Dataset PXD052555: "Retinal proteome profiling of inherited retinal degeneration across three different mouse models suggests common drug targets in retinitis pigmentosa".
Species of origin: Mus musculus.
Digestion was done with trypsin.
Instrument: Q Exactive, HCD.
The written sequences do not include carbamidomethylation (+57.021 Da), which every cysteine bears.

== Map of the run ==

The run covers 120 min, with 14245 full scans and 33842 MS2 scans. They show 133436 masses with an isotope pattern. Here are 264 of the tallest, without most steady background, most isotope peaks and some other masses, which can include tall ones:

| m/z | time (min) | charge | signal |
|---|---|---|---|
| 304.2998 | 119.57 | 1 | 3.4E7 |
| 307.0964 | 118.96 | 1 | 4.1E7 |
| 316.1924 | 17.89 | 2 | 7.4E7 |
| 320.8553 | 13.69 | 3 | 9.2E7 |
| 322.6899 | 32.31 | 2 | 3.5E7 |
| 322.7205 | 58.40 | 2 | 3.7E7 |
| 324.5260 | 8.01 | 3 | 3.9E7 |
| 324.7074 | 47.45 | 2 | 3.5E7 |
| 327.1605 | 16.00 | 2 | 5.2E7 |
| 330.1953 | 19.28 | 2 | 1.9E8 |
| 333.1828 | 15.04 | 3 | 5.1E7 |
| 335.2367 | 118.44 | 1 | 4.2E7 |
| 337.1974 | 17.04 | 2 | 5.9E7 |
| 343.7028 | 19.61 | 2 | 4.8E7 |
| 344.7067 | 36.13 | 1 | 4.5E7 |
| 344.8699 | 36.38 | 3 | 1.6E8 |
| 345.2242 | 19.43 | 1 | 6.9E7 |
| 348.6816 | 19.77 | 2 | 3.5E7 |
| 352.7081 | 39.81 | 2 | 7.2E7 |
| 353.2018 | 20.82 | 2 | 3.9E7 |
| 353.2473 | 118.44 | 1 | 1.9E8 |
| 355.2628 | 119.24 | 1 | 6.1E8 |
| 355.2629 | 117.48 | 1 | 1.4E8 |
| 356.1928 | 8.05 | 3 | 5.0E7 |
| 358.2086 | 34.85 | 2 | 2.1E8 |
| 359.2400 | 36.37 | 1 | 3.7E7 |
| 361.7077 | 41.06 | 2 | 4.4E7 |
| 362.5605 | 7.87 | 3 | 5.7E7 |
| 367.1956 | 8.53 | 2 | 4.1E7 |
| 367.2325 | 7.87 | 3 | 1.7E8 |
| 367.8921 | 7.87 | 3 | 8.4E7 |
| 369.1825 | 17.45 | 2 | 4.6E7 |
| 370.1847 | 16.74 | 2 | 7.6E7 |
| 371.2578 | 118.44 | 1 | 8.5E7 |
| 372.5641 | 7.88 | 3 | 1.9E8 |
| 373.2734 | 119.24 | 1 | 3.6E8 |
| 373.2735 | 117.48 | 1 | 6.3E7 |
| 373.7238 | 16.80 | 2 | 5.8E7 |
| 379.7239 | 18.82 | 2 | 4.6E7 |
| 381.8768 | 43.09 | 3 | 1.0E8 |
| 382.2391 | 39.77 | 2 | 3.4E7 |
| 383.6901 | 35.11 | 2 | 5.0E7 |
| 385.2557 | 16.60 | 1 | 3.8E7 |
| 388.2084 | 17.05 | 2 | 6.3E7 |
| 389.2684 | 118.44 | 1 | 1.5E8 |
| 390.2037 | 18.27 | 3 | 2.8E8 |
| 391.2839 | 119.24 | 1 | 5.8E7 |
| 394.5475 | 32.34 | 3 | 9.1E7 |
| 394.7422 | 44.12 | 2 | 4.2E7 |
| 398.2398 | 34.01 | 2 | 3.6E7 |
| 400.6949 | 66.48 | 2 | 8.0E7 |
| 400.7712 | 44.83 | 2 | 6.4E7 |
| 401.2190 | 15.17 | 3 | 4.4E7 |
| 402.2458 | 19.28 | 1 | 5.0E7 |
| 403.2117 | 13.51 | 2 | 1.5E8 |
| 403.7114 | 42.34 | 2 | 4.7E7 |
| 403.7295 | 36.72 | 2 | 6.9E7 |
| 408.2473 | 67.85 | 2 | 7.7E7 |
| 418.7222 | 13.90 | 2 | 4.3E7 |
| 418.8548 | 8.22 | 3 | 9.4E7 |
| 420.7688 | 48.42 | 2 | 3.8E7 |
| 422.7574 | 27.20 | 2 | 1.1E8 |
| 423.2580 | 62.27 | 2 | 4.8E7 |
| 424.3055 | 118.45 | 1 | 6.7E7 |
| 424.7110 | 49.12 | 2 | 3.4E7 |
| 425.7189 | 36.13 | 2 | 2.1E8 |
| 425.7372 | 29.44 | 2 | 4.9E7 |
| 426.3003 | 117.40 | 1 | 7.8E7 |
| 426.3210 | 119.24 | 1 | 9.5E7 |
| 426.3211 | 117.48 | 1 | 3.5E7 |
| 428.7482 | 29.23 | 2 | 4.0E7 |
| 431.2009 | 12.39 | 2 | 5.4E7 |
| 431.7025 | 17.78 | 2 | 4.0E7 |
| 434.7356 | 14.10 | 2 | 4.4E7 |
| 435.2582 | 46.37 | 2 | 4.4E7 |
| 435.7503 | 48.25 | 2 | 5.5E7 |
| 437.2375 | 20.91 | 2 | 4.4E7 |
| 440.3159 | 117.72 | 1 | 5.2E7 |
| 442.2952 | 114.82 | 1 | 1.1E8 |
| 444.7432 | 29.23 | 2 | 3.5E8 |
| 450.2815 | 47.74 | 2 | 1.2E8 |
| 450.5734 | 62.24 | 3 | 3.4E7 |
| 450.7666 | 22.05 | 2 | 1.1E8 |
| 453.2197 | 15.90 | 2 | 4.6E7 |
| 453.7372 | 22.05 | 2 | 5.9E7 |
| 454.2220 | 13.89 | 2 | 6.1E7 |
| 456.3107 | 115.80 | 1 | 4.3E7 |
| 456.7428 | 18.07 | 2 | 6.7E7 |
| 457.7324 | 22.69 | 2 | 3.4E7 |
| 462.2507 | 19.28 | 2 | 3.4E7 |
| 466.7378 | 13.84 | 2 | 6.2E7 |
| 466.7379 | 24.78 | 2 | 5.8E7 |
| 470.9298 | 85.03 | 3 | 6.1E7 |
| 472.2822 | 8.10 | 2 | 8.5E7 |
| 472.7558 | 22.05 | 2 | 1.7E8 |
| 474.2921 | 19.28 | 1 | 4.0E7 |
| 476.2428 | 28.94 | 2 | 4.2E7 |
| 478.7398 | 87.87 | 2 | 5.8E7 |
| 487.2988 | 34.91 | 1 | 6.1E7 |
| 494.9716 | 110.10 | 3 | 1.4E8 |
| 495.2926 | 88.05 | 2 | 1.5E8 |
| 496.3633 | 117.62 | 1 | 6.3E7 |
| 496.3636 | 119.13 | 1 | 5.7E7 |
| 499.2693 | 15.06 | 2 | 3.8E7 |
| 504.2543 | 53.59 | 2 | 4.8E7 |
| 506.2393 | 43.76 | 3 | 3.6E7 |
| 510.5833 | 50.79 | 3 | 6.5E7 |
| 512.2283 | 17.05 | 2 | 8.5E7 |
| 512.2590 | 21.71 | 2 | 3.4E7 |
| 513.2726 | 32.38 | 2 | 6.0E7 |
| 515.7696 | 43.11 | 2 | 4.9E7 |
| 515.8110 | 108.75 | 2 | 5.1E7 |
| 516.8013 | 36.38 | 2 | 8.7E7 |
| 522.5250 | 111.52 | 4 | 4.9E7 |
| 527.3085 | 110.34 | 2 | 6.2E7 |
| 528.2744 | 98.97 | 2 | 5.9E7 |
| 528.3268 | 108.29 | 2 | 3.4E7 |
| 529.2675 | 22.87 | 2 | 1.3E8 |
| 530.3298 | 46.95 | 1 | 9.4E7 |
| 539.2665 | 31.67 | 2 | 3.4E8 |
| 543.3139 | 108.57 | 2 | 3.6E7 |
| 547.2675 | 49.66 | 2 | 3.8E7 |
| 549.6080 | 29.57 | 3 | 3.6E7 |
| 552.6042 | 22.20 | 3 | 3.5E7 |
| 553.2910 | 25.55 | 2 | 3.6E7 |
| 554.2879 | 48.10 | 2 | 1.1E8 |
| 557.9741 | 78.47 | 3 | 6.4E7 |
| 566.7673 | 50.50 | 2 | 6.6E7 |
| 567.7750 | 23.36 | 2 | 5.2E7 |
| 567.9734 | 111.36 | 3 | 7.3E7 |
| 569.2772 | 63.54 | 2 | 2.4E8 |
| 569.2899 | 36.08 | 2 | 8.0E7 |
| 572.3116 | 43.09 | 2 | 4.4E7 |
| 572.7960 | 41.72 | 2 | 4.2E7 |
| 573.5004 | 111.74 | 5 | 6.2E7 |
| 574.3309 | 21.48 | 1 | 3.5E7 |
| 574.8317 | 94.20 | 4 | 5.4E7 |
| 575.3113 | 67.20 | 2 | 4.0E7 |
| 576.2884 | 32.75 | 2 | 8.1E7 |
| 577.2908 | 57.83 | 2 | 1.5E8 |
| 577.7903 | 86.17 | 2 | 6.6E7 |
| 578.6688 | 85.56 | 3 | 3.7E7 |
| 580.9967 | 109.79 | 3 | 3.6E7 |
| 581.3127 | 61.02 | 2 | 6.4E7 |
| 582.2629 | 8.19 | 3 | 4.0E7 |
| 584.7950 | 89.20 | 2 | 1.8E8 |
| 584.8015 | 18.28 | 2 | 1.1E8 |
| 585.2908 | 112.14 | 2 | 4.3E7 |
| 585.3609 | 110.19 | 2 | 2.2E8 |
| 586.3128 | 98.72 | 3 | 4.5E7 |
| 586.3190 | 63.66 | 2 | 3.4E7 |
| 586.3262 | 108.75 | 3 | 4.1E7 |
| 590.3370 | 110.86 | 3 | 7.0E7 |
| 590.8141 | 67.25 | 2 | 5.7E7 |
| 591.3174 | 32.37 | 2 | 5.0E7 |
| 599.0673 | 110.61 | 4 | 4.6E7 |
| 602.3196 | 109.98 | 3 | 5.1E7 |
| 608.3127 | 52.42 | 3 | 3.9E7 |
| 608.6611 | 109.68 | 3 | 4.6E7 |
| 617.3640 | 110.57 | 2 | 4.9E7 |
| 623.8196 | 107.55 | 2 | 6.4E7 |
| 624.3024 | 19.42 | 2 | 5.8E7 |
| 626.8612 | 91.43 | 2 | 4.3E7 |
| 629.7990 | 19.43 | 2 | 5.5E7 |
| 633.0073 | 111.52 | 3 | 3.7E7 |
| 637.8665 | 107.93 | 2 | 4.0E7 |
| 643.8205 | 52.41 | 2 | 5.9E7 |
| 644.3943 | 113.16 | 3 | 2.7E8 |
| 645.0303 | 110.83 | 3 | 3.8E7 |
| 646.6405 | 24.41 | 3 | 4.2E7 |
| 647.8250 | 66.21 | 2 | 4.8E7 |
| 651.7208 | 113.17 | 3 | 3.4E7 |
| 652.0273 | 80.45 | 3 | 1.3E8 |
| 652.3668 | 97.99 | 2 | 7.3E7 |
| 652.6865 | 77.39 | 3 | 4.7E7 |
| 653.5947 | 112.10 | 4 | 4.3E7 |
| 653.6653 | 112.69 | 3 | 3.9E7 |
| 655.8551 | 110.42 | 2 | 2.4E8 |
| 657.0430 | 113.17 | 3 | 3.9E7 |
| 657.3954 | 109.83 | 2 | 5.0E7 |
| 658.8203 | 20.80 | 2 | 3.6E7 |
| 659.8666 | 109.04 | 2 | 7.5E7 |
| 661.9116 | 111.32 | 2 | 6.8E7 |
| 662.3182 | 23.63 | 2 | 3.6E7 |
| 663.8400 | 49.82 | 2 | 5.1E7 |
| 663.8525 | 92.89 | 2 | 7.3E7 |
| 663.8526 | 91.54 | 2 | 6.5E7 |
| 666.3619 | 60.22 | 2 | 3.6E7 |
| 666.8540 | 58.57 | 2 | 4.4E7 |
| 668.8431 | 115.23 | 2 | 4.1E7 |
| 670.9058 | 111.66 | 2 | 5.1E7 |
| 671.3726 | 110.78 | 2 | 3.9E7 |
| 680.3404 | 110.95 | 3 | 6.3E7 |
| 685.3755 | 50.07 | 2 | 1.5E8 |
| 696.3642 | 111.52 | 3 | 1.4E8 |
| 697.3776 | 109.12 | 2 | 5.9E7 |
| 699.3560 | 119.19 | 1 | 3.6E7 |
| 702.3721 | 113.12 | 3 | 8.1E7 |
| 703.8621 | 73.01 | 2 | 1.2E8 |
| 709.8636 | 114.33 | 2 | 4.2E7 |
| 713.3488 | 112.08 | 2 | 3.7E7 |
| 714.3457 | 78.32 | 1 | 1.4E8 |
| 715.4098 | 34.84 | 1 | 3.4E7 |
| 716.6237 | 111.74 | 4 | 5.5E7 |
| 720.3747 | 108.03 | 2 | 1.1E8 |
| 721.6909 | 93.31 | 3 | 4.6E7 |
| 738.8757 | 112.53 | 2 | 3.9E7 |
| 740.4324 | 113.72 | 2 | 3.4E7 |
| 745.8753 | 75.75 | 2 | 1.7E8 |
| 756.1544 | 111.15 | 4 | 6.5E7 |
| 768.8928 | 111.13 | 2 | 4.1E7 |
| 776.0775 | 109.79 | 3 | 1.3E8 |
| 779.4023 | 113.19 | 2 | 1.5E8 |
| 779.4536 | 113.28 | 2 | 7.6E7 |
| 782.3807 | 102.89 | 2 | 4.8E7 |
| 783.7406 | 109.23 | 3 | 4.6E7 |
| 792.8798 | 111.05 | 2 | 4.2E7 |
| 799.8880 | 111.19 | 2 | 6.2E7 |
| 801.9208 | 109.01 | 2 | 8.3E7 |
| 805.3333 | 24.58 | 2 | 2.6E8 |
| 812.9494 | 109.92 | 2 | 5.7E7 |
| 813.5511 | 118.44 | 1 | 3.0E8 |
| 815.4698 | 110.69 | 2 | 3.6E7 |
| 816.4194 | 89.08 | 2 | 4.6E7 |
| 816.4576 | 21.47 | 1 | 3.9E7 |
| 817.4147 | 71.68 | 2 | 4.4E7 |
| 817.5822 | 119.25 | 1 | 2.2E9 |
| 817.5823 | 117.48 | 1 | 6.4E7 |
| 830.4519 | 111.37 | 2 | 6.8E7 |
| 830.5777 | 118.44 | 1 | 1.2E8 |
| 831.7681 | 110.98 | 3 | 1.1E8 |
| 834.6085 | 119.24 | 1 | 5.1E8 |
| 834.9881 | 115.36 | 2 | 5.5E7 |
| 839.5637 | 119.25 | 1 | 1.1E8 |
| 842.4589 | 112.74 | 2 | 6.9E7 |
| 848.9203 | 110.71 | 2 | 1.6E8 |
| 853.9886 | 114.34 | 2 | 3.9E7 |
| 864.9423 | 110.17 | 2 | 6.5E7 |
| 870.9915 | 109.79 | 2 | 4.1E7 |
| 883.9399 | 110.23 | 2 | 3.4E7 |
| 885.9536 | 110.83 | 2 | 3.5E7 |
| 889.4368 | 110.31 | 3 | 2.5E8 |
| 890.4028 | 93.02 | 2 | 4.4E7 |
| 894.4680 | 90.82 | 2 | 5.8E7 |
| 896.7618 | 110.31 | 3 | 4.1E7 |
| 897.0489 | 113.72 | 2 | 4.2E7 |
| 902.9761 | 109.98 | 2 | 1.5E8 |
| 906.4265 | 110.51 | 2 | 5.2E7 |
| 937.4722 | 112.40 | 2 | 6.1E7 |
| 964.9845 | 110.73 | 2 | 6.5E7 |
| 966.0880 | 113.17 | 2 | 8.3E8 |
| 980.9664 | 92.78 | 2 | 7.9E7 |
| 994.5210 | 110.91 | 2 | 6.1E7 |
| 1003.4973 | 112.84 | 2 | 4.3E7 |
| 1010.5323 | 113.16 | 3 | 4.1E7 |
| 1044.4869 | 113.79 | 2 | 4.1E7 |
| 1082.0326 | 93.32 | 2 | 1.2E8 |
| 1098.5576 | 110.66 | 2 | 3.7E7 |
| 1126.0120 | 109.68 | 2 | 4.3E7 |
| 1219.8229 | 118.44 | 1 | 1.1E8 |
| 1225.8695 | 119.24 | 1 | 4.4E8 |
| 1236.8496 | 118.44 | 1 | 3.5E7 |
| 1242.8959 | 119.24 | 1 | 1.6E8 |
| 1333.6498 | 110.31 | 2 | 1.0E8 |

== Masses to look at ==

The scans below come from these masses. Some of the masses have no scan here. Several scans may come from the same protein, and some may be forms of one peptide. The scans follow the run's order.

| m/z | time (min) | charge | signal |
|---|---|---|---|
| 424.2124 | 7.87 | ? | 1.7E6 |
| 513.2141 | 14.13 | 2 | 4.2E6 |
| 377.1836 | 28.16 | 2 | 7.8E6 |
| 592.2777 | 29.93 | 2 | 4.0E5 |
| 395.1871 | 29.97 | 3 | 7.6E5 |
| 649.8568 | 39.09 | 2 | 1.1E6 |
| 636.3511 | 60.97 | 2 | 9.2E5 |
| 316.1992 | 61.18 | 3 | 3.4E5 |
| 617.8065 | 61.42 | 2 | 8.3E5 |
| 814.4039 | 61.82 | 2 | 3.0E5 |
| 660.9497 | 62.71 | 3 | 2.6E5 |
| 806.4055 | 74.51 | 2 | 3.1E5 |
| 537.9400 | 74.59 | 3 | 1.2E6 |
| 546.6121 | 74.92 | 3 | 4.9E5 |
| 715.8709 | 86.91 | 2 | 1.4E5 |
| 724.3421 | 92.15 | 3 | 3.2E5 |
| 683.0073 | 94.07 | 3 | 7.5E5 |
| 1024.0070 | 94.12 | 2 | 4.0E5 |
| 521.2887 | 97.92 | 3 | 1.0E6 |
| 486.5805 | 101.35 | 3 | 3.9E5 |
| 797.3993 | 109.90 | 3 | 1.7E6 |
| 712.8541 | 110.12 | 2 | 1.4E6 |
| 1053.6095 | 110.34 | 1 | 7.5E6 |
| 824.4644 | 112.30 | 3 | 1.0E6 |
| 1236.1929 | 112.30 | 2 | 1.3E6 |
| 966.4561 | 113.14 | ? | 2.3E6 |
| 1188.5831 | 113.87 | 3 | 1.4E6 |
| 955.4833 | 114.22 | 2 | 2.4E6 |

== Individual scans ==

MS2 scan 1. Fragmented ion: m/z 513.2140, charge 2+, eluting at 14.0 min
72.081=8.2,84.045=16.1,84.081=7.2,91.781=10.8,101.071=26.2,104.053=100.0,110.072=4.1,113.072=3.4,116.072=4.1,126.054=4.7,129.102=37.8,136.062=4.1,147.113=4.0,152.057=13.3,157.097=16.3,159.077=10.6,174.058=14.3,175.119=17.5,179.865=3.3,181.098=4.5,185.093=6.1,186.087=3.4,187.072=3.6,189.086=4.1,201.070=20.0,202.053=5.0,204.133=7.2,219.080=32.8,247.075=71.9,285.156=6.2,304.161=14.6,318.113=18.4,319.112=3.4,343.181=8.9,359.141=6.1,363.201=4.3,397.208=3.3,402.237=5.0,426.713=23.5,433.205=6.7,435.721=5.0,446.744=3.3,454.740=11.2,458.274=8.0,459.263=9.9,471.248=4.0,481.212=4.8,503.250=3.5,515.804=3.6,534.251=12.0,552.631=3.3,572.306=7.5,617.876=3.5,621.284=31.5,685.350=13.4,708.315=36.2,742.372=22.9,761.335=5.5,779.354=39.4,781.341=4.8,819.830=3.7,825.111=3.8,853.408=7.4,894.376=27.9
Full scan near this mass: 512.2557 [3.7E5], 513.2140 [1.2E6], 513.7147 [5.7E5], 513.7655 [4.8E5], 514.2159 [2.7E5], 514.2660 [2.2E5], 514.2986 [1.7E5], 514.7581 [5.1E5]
Ion assignments:
175.119: y1
304.161: y2
433.205: y3
534.251: y4
621.284: y5
708.315: y6
779.354: y7
894.376: y8
247.075: b2
318.113: b3
761.335: y7-18
219.080: a2
159.077: internal AS
187.072: internal DA
189.086: internal ST
84.045: imm E-18
104.053: imm M
Candidates:
* MDASSTEER, confident, 99%

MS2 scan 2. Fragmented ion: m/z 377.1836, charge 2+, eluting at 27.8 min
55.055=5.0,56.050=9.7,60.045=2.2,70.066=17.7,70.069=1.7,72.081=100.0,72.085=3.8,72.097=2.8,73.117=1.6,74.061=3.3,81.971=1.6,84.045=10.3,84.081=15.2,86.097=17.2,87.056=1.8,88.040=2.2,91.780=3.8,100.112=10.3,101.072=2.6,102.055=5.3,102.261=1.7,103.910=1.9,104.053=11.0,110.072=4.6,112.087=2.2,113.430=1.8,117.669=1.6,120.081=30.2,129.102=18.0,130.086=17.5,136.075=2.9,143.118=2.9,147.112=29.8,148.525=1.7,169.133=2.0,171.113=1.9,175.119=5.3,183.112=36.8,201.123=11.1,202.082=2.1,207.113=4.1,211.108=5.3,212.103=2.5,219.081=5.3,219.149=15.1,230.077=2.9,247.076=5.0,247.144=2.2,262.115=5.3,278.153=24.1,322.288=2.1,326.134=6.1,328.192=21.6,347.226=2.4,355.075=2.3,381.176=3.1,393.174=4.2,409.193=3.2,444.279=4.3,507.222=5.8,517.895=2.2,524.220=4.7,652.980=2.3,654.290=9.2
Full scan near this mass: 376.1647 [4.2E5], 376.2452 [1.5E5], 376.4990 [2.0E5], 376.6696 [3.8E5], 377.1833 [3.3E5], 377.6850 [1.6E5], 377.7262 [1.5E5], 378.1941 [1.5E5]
Ion assignments: no assignments
Candidates: unassigned

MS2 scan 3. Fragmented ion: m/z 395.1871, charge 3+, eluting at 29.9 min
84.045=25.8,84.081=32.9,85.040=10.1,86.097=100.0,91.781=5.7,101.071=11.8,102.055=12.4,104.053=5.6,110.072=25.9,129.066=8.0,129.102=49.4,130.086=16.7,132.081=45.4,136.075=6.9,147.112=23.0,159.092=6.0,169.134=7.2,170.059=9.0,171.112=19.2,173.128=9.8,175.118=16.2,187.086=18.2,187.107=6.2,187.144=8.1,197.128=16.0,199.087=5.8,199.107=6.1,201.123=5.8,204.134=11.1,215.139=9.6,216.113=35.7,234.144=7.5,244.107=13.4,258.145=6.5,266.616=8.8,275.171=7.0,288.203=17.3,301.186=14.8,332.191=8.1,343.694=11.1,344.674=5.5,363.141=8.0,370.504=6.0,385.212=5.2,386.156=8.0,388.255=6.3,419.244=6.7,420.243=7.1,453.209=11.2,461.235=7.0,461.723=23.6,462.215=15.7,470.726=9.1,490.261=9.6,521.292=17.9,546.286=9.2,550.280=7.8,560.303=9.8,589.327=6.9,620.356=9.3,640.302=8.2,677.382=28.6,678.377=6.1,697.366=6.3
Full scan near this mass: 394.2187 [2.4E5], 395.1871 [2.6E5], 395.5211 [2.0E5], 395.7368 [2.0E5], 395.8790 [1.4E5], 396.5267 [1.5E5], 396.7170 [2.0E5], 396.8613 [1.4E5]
Ion assignments:
147.112: y1
275.171: y2
332.191: y3
461.235: y4
560.303: y5
697.366: y6
470.726: y8^2
244.107: b2
129.102: y1-18
130.086: y1-17
258.145: y2-17
461.723: y8-18^2
462.215: y8-17^2
216.113: a2
84.045: imm E-18
84.081: imm K-17
101.071: imm Q
102.055: imm E
110.072: imm H
159.092: imm W
Candidates:
* GWENHVEGQK, confident, 99%

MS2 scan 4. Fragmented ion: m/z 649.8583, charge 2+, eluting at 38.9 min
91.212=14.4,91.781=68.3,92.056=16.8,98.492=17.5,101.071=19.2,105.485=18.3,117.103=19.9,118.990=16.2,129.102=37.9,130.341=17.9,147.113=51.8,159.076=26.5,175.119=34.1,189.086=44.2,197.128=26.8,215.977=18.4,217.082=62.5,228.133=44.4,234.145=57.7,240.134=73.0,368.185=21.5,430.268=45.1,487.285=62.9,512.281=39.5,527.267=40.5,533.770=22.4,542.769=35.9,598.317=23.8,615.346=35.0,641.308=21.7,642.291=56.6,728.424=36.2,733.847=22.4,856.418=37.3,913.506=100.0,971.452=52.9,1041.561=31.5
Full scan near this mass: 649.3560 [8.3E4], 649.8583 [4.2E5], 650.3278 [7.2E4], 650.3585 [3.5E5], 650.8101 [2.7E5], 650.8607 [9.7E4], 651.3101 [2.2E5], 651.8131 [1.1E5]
Ion assignments:
147.113: y1
234.145: y2
430.268: y4
487.285: y5
615.346: y6
728.424: y7
913.506: y9
1041.561: y10
159.076: b2
129.102: y1-18
598.317: y6-17
512.281: y10-18^2
240.134: b3-18
197.128: internal PV
228.133: internal VQ
101.071: imm Q
Candidates:
* GTVQGQLQGPVSK, confident, 99%

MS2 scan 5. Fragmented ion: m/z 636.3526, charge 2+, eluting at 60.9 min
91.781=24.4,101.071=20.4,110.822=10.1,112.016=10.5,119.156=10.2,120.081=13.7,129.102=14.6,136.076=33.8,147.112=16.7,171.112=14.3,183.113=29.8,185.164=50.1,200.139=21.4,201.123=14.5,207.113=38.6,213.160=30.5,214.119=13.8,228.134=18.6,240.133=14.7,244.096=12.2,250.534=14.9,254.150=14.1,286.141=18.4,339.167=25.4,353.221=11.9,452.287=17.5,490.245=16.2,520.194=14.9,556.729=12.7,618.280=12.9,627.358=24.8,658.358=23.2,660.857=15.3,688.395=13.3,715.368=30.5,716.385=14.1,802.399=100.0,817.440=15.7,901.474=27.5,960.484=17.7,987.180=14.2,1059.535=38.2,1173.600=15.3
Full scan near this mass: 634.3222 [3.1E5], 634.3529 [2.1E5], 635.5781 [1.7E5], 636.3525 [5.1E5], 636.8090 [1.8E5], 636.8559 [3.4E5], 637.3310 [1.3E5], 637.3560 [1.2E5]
Ion assignments:
658.358: y6
715.368: y7
802.399: y8
901.474: y9
1059.535: y11
213.160: b2
353.221: b4-18
452.287: b5-18
185.164: a2
627.358: precursor-18^2
Candidates:
* VLGTVSGPDSLAR, probable, 90%

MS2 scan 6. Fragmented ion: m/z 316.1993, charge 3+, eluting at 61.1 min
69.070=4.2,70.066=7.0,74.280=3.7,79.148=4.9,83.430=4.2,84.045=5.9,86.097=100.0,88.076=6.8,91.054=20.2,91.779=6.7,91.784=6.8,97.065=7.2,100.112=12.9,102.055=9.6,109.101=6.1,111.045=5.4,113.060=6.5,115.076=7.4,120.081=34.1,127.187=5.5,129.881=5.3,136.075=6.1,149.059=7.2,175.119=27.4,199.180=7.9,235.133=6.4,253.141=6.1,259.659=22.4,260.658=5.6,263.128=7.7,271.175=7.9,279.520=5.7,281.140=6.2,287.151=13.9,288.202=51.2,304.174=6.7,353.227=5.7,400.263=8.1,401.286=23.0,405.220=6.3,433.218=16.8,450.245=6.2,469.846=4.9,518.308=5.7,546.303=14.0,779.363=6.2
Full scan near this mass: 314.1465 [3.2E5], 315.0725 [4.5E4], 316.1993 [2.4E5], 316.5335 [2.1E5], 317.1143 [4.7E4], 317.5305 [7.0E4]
Ion assignments:
175.119: y1
288.202: y2
401.286: y3
400.263: y6^2
304.174: b2
433.218: b3
546.303: b4
271.175: y2-17
287.151: b2-17
405.220: a3
518.308: a4
84.045: imm E-18
86.097: imm L/I
102.055: imm E
120.081: imm F
Candidates:
* FREILLR, confident, 99%

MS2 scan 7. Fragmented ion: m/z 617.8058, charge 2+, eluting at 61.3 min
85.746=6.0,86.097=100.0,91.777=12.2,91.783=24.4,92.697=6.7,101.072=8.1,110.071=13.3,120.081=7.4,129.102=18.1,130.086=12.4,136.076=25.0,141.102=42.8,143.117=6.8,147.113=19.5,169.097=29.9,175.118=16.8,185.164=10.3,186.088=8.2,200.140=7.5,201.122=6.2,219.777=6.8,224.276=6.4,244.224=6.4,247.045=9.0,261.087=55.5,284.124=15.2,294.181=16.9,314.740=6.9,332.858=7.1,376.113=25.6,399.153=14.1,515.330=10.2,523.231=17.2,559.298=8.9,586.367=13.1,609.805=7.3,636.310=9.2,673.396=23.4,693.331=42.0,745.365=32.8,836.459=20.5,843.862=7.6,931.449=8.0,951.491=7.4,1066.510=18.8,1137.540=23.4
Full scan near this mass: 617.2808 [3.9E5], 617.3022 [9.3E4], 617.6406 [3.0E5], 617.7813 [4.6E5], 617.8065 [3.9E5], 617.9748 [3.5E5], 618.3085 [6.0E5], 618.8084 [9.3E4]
Ion assignments:
175.118: y1
515.330: y4
586.367: y5
673.396: y6
836.459: y7
951.491: y8
1066.510: y9
1137.540: y10
169.097: b2
284.124: b3
399.153: b4
141.102: a2
86.097: imm L/I
101.072: imm Q
136.076: imm Y
Candidates:
* PADDYSAVLQR, confident, 99%

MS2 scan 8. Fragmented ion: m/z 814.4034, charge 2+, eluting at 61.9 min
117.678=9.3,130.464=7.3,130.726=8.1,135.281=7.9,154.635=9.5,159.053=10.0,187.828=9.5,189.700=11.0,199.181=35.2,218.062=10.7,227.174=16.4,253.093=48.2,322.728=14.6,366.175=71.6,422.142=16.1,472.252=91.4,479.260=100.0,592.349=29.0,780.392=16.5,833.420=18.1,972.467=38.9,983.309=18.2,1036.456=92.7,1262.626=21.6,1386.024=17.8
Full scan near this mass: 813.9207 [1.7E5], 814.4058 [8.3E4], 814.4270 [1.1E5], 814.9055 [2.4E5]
Ion assignments:
1036.456: y9
1262.626: y11
253.093: b2
366.175: b3
479.260: b4
592.349: b5
199.181: internal LL-28
227.174: internal LL
Candidates:
* DHLLIPVSNSEM[Oxidation]EK, probable, 90%

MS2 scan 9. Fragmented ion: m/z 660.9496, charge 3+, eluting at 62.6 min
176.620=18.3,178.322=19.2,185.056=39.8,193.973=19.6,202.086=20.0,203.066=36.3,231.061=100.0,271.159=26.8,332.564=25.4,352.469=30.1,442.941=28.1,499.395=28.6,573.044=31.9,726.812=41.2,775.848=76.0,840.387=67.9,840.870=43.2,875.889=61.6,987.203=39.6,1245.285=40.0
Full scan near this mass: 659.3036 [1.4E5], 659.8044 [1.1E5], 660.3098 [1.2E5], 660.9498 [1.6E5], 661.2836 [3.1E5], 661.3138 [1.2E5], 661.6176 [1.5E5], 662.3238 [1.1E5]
Ion assignments:
775.848: y12^2
840.387: y13^2
875.889: y14^2
231.061: b2
203.066: a2
Candidates:
* DDAEVERLTCEEEEEK, possible, 60%
* something unlisted, possible, 40%

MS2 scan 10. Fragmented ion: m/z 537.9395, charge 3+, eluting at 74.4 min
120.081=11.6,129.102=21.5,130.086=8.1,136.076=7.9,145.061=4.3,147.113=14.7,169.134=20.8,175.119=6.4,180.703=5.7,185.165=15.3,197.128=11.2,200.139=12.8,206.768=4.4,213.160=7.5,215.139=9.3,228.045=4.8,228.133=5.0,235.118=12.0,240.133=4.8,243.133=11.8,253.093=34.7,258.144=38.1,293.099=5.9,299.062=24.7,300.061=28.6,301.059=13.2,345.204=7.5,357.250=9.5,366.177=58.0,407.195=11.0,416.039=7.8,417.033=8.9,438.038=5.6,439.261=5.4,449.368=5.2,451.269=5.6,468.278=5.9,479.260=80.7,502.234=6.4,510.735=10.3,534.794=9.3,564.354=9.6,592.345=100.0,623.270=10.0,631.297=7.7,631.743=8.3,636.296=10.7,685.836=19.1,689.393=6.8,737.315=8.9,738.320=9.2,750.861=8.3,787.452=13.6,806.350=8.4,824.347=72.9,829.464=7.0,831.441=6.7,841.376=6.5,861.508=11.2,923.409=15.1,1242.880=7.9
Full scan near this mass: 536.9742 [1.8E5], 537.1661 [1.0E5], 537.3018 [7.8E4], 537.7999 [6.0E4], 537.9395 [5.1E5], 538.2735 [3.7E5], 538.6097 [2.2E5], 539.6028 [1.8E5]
Against scan 8, the neutral mass is about 16.00 Da lighter. The peaks in common include that scan's b2, b3, b4 and b5.
Ion assignments:
147.113: y1
407.195: y3
623.270: y5
737.315: y6
824.347: y7
923.409: y8
510.735: y9^2
253.093: b2
366.177: b3
479.260: b4
240.133: b4^2
592.345: b5
689.393: b6
345.204: b6^2
129.102: y1-18
130.086: y1-17
258.144: y2-18
451.269: a4
564.354: a5
169.134: internal PV-28
197.128: internal PV
Candidates:
* DHLLIPVSNSEMEK, confident, 99%

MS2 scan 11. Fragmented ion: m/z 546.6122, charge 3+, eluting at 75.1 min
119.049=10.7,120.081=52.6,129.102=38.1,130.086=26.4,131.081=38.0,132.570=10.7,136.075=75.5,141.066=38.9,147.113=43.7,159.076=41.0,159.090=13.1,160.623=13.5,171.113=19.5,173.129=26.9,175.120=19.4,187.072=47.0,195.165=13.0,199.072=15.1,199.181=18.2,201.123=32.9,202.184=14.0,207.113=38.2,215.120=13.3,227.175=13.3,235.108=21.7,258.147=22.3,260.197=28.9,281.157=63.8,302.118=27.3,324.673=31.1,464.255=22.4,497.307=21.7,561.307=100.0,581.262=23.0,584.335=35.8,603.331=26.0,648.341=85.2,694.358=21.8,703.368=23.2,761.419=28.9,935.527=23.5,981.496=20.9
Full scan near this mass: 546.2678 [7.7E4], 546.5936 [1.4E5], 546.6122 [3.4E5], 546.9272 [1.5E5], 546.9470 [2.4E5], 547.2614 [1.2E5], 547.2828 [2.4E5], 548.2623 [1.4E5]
Ion assignments:
147.113: y1
260.197: y2
464.255: y4
561.307: y5
281.157: y5^2
648.341: y6
324.673: y6^2
761.419: y7
201.123: b2
129.102: y1-18
130.086: y1-17
497.307: y5-64
173.129: a2
131.081: internal TG-28
141.066: internal TG-18
159.076: internal TG
187.072: internal GE
302.118: internal PGM[Oxidation]
120.081: imm F
Candidates:
* VTNGAFTGEISPGM[Oxidation]IK, probable, 90%

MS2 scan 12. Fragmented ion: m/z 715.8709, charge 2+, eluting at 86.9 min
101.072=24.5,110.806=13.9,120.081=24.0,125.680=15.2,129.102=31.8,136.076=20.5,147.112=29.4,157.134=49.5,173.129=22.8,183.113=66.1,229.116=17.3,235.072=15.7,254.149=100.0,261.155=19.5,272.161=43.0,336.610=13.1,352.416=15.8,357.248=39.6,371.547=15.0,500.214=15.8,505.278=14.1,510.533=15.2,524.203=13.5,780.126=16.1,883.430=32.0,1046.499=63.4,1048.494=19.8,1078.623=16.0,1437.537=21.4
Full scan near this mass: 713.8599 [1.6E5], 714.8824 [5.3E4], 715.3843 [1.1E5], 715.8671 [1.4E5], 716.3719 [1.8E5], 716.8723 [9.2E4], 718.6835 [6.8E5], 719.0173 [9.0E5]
Ion assignments: no assignments
Candidates: unassigned

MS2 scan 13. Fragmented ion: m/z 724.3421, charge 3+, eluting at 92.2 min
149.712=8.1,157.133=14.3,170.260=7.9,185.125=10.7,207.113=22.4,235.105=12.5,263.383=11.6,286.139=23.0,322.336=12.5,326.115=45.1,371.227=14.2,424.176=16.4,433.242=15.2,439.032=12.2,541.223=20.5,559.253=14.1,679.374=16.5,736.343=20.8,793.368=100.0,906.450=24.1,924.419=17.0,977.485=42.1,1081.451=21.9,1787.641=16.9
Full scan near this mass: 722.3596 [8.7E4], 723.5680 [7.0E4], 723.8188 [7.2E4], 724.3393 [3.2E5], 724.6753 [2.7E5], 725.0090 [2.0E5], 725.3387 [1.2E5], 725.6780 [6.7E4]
Ion assignments:
433.242: y4
736.343: y7
793.368: y8
906.450: y9
977.485: y10
235.105: b2
1081.451: b10
207.113: a2
Candidates:
* SFCSM[Oxidation]AGPNLIAIGSSESAQK, probable, 90%

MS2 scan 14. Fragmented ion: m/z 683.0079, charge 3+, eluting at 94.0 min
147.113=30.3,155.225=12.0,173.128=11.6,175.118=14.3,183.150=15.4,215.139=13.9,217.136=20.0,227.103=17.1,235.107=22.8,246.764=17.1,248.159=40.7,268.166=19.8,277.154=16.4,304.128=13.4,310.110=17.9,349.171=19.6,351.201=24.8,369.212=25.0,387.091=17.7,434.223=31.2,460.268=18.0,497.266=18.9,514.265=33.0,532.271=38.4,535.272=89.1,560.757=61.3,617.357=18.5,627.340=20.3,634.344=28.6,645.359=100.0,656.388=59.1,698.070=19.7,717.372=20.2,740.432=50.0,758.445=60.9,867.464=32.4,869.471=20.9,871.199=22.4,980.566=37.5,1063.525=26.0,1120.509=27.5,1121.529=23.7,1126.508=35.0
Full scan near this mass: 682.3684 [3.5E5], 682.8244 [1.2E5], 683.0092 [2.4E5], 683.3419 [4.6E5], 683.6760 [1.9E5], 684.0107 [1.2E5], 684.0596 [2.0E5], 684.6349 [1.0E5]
Ion assignments:
147.113: y1
248.159: y2
434.223: y4
535.272: y5
634.344: y6
1126.508: y11
268.166: b3
369.212: b4
532.271: b5
645.359: b6
758.445: b7
717.372: y7-64
351.201: b4-18
514.265: b5-18
627.340: b6-18
740.432: b7-18
183.150: a2
277.154: internal YI
Candidates:
* PLGTYILYGSSNM[Oxidation]VTGETK, confident, 99%

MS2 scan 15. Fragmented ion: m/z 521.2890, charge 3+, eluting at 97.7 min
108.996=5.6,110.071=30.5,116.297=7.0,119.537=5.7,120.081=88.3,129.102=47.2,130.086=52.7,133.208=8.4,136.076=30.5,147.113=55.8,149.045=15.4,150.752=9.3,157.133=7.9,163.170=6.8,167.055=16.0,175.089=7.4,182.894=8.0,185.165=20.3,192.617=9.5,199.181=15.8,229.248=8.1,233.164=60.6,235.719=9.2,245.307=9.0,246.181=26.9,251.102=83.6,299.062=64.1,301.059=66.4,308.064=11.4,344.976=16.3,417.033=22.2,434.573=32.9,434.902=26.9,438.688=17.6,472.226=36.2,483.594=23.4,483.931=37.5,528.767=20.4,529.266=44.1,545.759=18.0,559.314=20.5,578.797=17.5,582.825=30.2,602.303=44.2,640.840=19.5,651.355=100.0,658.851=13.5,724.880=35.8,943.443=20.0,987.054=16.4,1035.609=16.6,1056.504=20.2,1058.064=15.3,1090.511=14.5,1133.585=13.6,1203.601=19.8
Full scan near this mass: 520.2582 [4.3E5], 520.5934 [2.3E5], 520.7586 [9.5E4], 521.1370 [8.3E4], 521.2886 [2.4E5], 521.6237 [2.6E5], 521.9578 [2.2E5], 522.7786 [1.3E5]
Ion assignments:
147.113: y1
246.181: y2
1035.609: y8
582.825: y9^2
651.355: y10^2
434.573: y10^3
724.880: y11^2
483.594: y11^3
1203.601: b9
602.303: b9^2
658.851: b10^2
129.102: y1-18
130.086: y1-17
528.767: b8-18^2
529.266: b8-17^2
233.164: a2
110.071: imm H
120.081: imm F
483.931: y11^3+i
Candidates:
* IFHERFPFELVK, possible, 50%
* IFHERFPFEIVK, possible, 50%

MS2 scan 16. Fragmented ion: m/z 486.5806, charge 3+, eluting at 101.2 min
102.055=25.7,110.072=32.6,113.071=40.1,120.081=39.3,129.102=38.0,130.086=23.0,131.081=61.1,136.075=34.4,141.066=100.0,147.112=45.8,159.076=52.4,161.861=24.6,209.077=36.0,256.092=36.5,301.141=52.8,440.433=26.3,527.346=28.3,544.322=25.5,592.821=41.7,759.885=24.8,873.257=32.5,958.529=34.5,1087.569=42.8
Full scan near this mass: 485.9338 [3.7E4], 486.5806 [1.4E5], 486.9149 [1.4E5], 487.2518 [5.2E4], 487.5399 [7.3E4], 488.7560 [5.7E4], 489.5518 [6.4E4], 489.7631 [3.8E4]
Ion assignments:
147.112: y1
958.529: y8
1087.569: y9
592.821: y10^2
159.076: b2
129.102: y1-18
130.086: y1-17
141.066: b2-18
256.092: b3-18
131.081: a2
102.055: imm E
110.072: imm H
120.081: imm F
Candidates:
* GTDPEETILHAFK, probable, 90%

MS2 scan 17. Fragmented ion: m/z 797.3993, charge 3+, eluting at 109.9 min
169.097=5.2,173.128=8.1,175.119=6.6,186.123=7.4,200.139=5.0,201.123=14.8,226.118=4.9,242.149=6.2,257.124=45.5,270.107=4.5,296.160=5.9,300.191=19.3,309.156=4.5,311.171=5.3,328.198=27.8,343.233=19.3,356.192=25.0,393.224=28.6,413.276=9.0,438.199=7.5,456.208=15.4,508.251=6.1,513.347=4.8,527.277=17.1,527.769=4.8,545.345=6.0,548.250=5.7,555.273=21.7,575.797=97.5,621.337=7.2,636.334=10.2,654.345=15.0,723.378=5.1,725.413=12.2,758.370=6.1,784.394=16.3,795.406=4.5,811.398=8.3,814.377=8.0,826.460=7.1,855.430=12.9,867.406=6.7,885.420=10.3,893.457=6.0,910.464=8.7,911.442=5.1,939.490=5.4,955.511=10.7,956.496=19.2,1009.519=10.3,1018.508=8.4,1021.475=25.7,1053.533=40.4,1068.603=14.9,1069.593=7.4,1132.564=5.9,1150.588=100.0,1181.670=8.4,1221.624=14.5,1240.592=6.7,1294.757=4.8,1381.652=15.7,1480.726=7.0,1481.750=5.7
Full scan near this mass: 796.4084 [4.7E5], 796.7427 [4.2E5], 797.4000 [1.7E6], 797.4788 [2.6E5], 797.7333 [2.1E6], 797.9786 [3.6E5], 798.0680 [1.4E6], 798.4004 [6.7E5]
Ion assignments:
175.119: y1
393.224: y3
508.251: y4
621.337: y5
311.171: y5^2
784.394: y6
855.430: y7
1053.533: y9
527.277: y9^2
1150.588: y10
575.797: y10^2
1221.624: y11
1381.652: y12
1480.726: y13
257.124: b3
356.192: b4
811.398: b9
910.464: b10
1009.519: b11
1240.592: b13
1132.564: y10-18
328.198: a4
169.097: internal PA
226.118: internal PAG
296.160: internal PPT
456.208: internal PAGTE
555.273: internal PAGTEV
Candidates:
* AANVPAGTEVVCAPPTAYIDFAR, confident, 99%

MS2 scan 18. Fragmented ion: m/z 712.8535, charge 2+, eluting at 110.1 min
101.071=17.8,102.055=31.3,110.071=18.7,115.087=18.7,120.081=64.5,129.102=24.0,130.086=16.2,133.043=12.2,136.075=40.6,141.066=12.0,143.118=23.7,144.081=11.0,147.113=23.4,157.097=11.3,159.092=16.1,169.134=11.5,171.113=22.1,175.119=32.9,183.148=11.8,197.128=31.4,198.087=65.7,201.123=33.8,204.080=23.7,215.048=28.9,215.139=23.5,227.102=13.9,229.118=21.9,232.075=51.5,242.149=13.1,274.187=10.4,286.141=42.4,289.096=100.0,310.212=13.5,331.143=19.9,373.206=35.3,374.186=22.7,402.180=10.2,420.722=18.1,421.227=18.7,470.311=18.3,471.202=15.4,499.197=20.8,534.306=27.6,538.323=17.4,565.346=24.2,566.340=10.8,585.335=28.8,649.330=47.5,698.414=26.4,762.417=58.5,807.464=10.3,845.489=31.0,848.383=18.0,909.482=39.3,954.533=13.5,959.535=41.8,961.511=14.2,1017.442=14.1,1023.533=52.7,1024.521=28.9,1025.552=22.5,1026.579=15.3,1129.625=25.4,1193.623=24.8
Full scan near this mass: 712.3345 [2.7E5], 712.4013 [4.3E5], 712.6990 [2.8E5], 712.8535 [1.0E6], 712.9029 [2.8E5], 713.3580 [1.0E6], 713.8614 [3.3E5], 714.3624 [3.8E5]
Ion assignments:
175.119: y1
274.187: y2
421.227: y3
534.306: y4
649.330: y5
762.417: y6
909.482: y7
1023.533: y8
1193.623: y10
232.075: b2
289.096: b3
402.180: b4
470.311: y4-64
585.335: y5-64
698.414: y6-64
845.489: y7-64
959.535: y8-64
499.197: b5-17
204.080: a2
374.186: a4
331.143: internal CGL
120.081: imm F
133.043: imm C(cam)
Candidates:
* ACGLNFIDLM[Oxidation]VR, confident, 99%

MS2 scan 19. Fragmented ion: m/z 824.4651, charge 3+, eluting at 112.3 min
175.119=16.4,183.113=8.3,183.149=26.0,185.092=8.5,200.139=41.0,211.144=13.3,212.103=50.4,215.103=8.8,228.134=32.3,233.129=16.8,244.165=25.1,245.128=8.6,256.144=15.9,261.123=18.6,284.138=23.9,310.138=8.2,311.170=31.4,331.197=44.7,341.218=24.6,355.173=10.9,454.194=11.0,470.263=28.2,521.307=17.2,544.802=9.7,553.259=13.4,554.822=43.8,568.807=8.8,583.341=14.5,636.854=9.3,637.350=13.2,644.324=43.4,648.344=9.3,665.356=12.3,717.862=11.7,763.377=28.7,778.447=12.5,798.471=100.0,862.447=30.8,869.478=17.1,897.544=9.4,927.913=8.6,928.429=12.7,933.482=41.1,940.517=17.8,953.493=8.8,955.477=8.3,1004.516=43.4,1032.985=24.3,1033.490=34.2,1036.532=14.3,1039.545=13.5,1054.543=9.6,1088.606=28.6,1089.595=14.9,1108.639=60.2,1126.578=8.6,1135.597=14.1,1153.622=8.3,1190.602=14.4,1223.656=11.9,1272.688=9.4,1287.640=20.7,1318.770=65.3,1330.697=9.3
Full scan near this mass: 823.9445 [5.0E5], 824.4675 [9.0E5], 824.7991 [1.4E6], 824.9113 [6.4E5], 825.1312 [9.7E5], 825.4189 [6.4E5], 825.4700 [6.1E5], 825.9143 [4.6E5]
Ion assignments:
331.197: y3
798.471: y8
897.544: y9
1108.639: y11
554.822: y11^2
1318.770: y13
228.134: b2
341.218: b3
470.263: b4
583.341: b5
953.493: b9
1054.543: b10
1036.532: b10-18
1135.597: b11-18
200.139: a2
311.170: internal PNV
521.307: internal PLPNV
637.350: internal PETVPL
Candidates:
* NLLEISGPETVPLPNVPSVALPSK, probable, 90%

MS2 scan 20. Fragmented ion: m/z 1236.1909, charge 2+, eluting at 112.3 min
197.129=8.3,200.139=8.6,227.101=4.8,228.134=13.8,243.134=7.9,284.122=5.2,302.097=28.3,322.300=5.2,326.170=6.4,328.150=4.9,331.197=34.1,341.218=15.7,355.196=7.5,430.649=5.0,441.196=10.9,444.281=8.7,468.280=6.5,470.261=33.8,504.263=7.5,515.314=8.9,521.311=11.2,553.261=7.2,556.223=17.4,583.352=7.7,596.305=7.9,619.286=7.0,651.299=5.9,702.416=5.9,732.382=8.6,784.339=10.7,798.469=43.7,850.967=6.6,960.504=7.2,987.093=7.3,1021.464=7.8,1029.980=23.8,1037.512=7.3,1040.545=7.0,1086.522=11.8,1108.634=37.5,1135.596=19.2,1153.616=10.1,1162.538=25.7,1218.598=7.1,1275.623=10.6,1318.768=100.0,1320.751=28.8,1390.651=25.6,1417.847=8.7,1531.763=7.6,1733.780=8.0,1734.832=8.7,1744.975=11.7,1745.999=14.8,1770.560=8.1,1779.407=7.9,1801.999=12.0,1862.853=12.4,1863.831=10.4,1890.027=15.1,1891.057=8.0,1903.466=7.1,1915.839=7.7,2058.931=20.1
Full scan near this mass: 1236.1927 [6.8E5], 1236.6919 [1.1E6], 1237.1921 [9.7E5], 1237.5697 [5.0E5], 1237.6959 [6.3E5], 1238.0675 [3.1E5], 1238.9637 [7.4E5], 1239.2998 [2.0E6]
The same neutral mass as scan 19, at another charge and at about the same time. Recurring here: scan 19's b2, b3, b4, b5, y3, y8, y11 and y13.
Ion assignments:
331.197: y3
444.281: y4
515.314: y5
798.469: y8
1108.634: y11
1318.768: y13
1417.847: y14
1744.975: y17
1801.999: y18
228.134: b2
341.218: b3
470.261: b4
583.352: b5
1153.616: b11
1037.512: b10-17
1135.596: b11-18
200.139: a2
197.129: internal VP
227.101: internal PE
243.134: internal LE
284.122: internal GPE
328.150: internal PET
355.196: internal ISGP
468.280: internal PSVAL
521.311: internal PLPNV
Candidates:
* NLLEISGPETVPLPNVPSVALPSK, confident, 99%

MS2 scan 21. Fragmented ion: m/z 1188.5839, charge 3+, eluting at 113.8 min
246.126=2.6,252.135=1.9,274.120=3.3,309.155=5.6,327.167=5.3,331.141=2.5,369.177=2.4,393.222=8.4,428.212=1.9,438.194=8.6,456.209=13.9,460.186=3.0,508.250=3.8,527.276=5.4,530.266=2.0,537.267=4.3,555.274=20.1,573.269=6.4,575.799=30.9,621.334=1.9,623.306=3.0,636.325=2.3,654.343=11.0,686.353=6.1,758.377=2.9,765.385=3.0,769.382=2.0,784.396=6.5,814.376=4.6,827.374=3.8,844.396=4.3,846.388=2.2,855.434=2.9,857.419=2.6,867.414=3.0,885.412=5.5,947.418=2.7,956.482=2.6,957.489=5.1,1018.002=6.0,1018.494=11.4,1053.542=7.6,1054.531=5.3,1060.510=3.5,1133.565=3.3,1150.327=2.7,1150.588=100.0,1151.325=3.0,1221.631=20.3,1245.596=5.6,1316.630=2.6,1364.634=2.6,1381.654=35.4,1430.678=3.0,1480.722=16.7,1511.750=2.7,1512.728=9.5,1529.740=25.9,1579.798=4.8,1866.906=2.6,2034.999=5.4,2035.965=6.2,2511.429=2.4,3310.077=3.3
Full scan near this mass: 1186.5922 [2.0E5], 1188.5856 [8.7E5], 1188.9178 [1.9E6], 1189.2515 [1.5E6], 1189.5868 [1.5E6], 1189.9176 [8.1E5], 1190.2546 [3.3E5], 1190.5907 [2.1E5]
Against scan 17, this peptide measures about 1173.55 Da heavier. The peaks in common include scan 17's y7, y9, y9^2, y10, y10^2, y11, y12 and y13. Shifted by that mass: scan 17's b3 to 1430.678 (b13 here), b4 to 1529.740 (b14 here).
Ion assignments:
393.222: y3
508.250: y4
621.334: y5
784.396: y6
855.434: y7
956.482: y8
1053.542: y9
527.276: y9^2
1150.588: y10
575.799: y10^2
1221.631: y11
1381.654: y12
1480.722: y13
1579.798: y14
1866.906: y17
2034.999: y19
1018.002: y19^2
274.120: b2
331.141: b3
460.186: b4
573.269: b5
686.353: b6
846.388: b7
1060.510: b9
1245.596: b11
1316.630: b12
1430.678: b13
1529.740: b14
1133.565: y10-17
1364.634: y12-17
1511.750: b14-18
1512.728: b14-17
246.126: a2
327.167: internal PAGT
456.209: internal PAGTE
555.274: internal PAGTEV
Candidates:
* CLGELICTLNAANVPAGTEVVCAPPTAYIDFAR, confident, 99%

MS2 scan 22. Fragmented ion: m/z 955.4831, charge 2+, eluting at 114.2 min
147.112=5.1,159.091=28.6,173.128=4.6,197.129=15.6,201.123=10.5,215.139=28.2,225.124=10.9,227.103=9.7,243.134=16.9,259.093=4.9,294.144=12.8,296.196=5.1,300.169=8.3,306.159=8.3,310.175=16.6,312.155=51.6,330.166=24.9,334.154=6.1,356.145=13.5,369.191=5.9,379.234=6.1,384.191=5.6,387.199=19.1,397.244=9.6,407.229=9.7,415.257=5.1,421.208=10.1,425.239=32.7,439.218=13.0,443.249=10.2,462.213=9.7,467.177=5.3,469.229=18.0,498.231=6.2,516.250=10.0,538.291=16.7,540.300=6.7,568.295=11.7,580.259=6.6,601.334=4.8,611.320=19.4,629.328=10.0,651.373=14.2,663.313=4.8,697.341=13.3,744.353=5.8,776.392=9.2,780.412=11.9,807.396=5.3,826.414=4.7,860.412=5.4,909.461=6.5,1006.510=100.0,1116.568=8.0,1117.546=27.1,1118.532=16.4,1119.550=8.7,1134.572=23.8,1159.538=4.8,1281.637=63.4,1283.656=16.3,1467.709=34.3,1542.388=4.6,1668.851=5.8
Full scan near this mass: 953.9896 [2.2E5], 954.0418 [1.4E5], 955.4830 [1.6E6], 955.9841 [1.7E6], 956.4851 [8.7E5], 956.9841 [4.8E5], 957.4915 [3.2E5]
Ion assignments:
147.112: y1
310.175: y2
439.218: y3
538.291: y4
651.373: y5
780.412: y6
909.461: y7
1006.510: y8
1134.572: y9
1281.637: y10
1467.709: y11
243.134: b2
330.166: b3
443.249: b4
629.328: b5
776.392: b6
421.208: y3-18
1117.546: y9-17
225.124: b2-18
312.155: b3-18
425.239: b4-18
611.320: b5-18
215.139: a2
415.257: a4
601.334: a5
173.128: internal IS-28
201.123: internal IS
227.103: internal PE
259.093: internal EE
300.169: internal LW
306.159: internal WF-28
334.154: internal WF
356.145: internal PEE
462.213: internal WFQ
469.229: internal PEEL
568.295: internal PEELV
697.341: internal PEELVE
159.091: imm W
Candidates:
* EISLWFQPEELVEYK, confident, 99%

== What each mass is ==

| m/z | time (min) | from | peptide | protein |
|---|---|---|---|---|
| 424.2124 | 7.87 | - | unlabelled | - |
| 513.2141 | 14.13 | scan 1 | MDASSTEER | Scgn |
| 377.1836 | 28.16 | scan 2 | unlabelled | - |
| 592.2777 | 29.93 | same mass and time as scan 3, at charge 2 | GWENHVEGQK | Dync1h1 |
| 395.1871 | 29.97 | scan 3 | GWENHVEGQK | Dync1h1 |
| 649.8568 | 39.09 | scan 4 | GTVQGQLQGPVSK | Acyp1 |
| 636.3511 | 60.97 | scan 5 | VLGTVSGPDSLAR | Vsx2 |
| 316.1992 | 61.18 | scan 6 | FREILLR | Scgn |
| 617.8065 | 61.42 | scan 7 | PADDYSAVLQR | Srl |
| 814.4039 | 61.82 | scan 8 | DHLLIPVSNSEM[Oxidation]EK | Ddah1 |
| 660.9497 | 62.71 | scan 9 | DDAEVERLTCEEEEEK (uncertain) | Smarca2 (or a close relative), if the peptide is right |
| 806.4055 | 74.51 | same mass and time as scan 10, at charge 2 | DHLLIPVSNSEMEK | Ddah1 |
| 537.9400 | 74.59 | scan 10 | DHLLIPVSNSEMEK | Ddah1 |
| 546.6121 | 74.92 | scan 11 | VTNGAFTGEISPGM[Oxidation]IK | Tpi1 |
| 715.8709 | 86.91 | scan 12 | unlabelled | - |
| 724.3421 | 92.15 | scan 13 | SFCSM[Oxidation]AGPNLIAIGSSESAQK | Ddah1 |
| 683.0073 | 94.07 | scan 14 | PLGTYILYGSSNM[Oxidation]VTGETK | Vat1l |
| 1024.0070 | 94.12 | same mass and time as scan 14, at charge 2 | PLGTYILYGSSNM[Oxidation]VTGETK | Vat1l |
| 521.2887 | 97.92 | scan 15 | IFHERFPFELVK (I or L uncertain) | Dnm1 (or a close relative) |
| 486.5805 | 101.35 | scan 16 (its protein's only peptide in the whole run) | GTDPEETILHAFK | Myl10 (rests on one peptide) |
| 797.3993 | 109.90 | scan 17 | AANVPAGTEVVCAPPTAYIDFAR | Tpi1 |
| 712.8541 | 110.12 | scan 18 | ACGLNFIDLM[Oxidation]VR | Vat1l |
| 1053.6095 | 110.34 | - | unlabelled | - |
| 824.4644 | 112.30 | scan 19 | NLLEISGPETVPLPNVPSVALPSK | Chmp4b |
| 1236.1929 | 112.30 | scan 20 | NLLEISGPETVPLPNVPSVALPSK | Chmp4b |
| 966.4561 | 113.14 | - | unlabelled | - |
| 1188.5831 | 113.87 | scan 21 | CLGELICTLNAANVPAGTEVVCAPPTAYIDFAR | Tpi1 |
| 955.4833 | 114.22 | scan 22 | EISLWFQPEELVEYK | Nme1 |

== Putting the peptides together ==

- Scans 1 and 6: 2 peptides of Secretagogin (Scgn, Q91WD9). These scans cover residues 190-198 and 245-251 of its 276 residues.
- Scans 8, 10 and 13: 2 peptides of N(G),N(G)-dimethylarginine dimethylaminohydrolase 1 (Ddah1, Q9CWS0). These scans cover residues 176-196 and 254-267 of its 285 residues.
- Scans 11, 17 and 21: 3 peptides of Triosephosphate isomerase (Tpi1, P17751). These scans cover residues 21-53 and 70-85 of its 249 residues.
- Scans 14 and 18: 2 peptides of Synaptic vesicle membrane protein VAT-1 homolog-like (Vat1l, Q80TB8). These scans cover residues 75-86 and 266-284 of its 417 residues.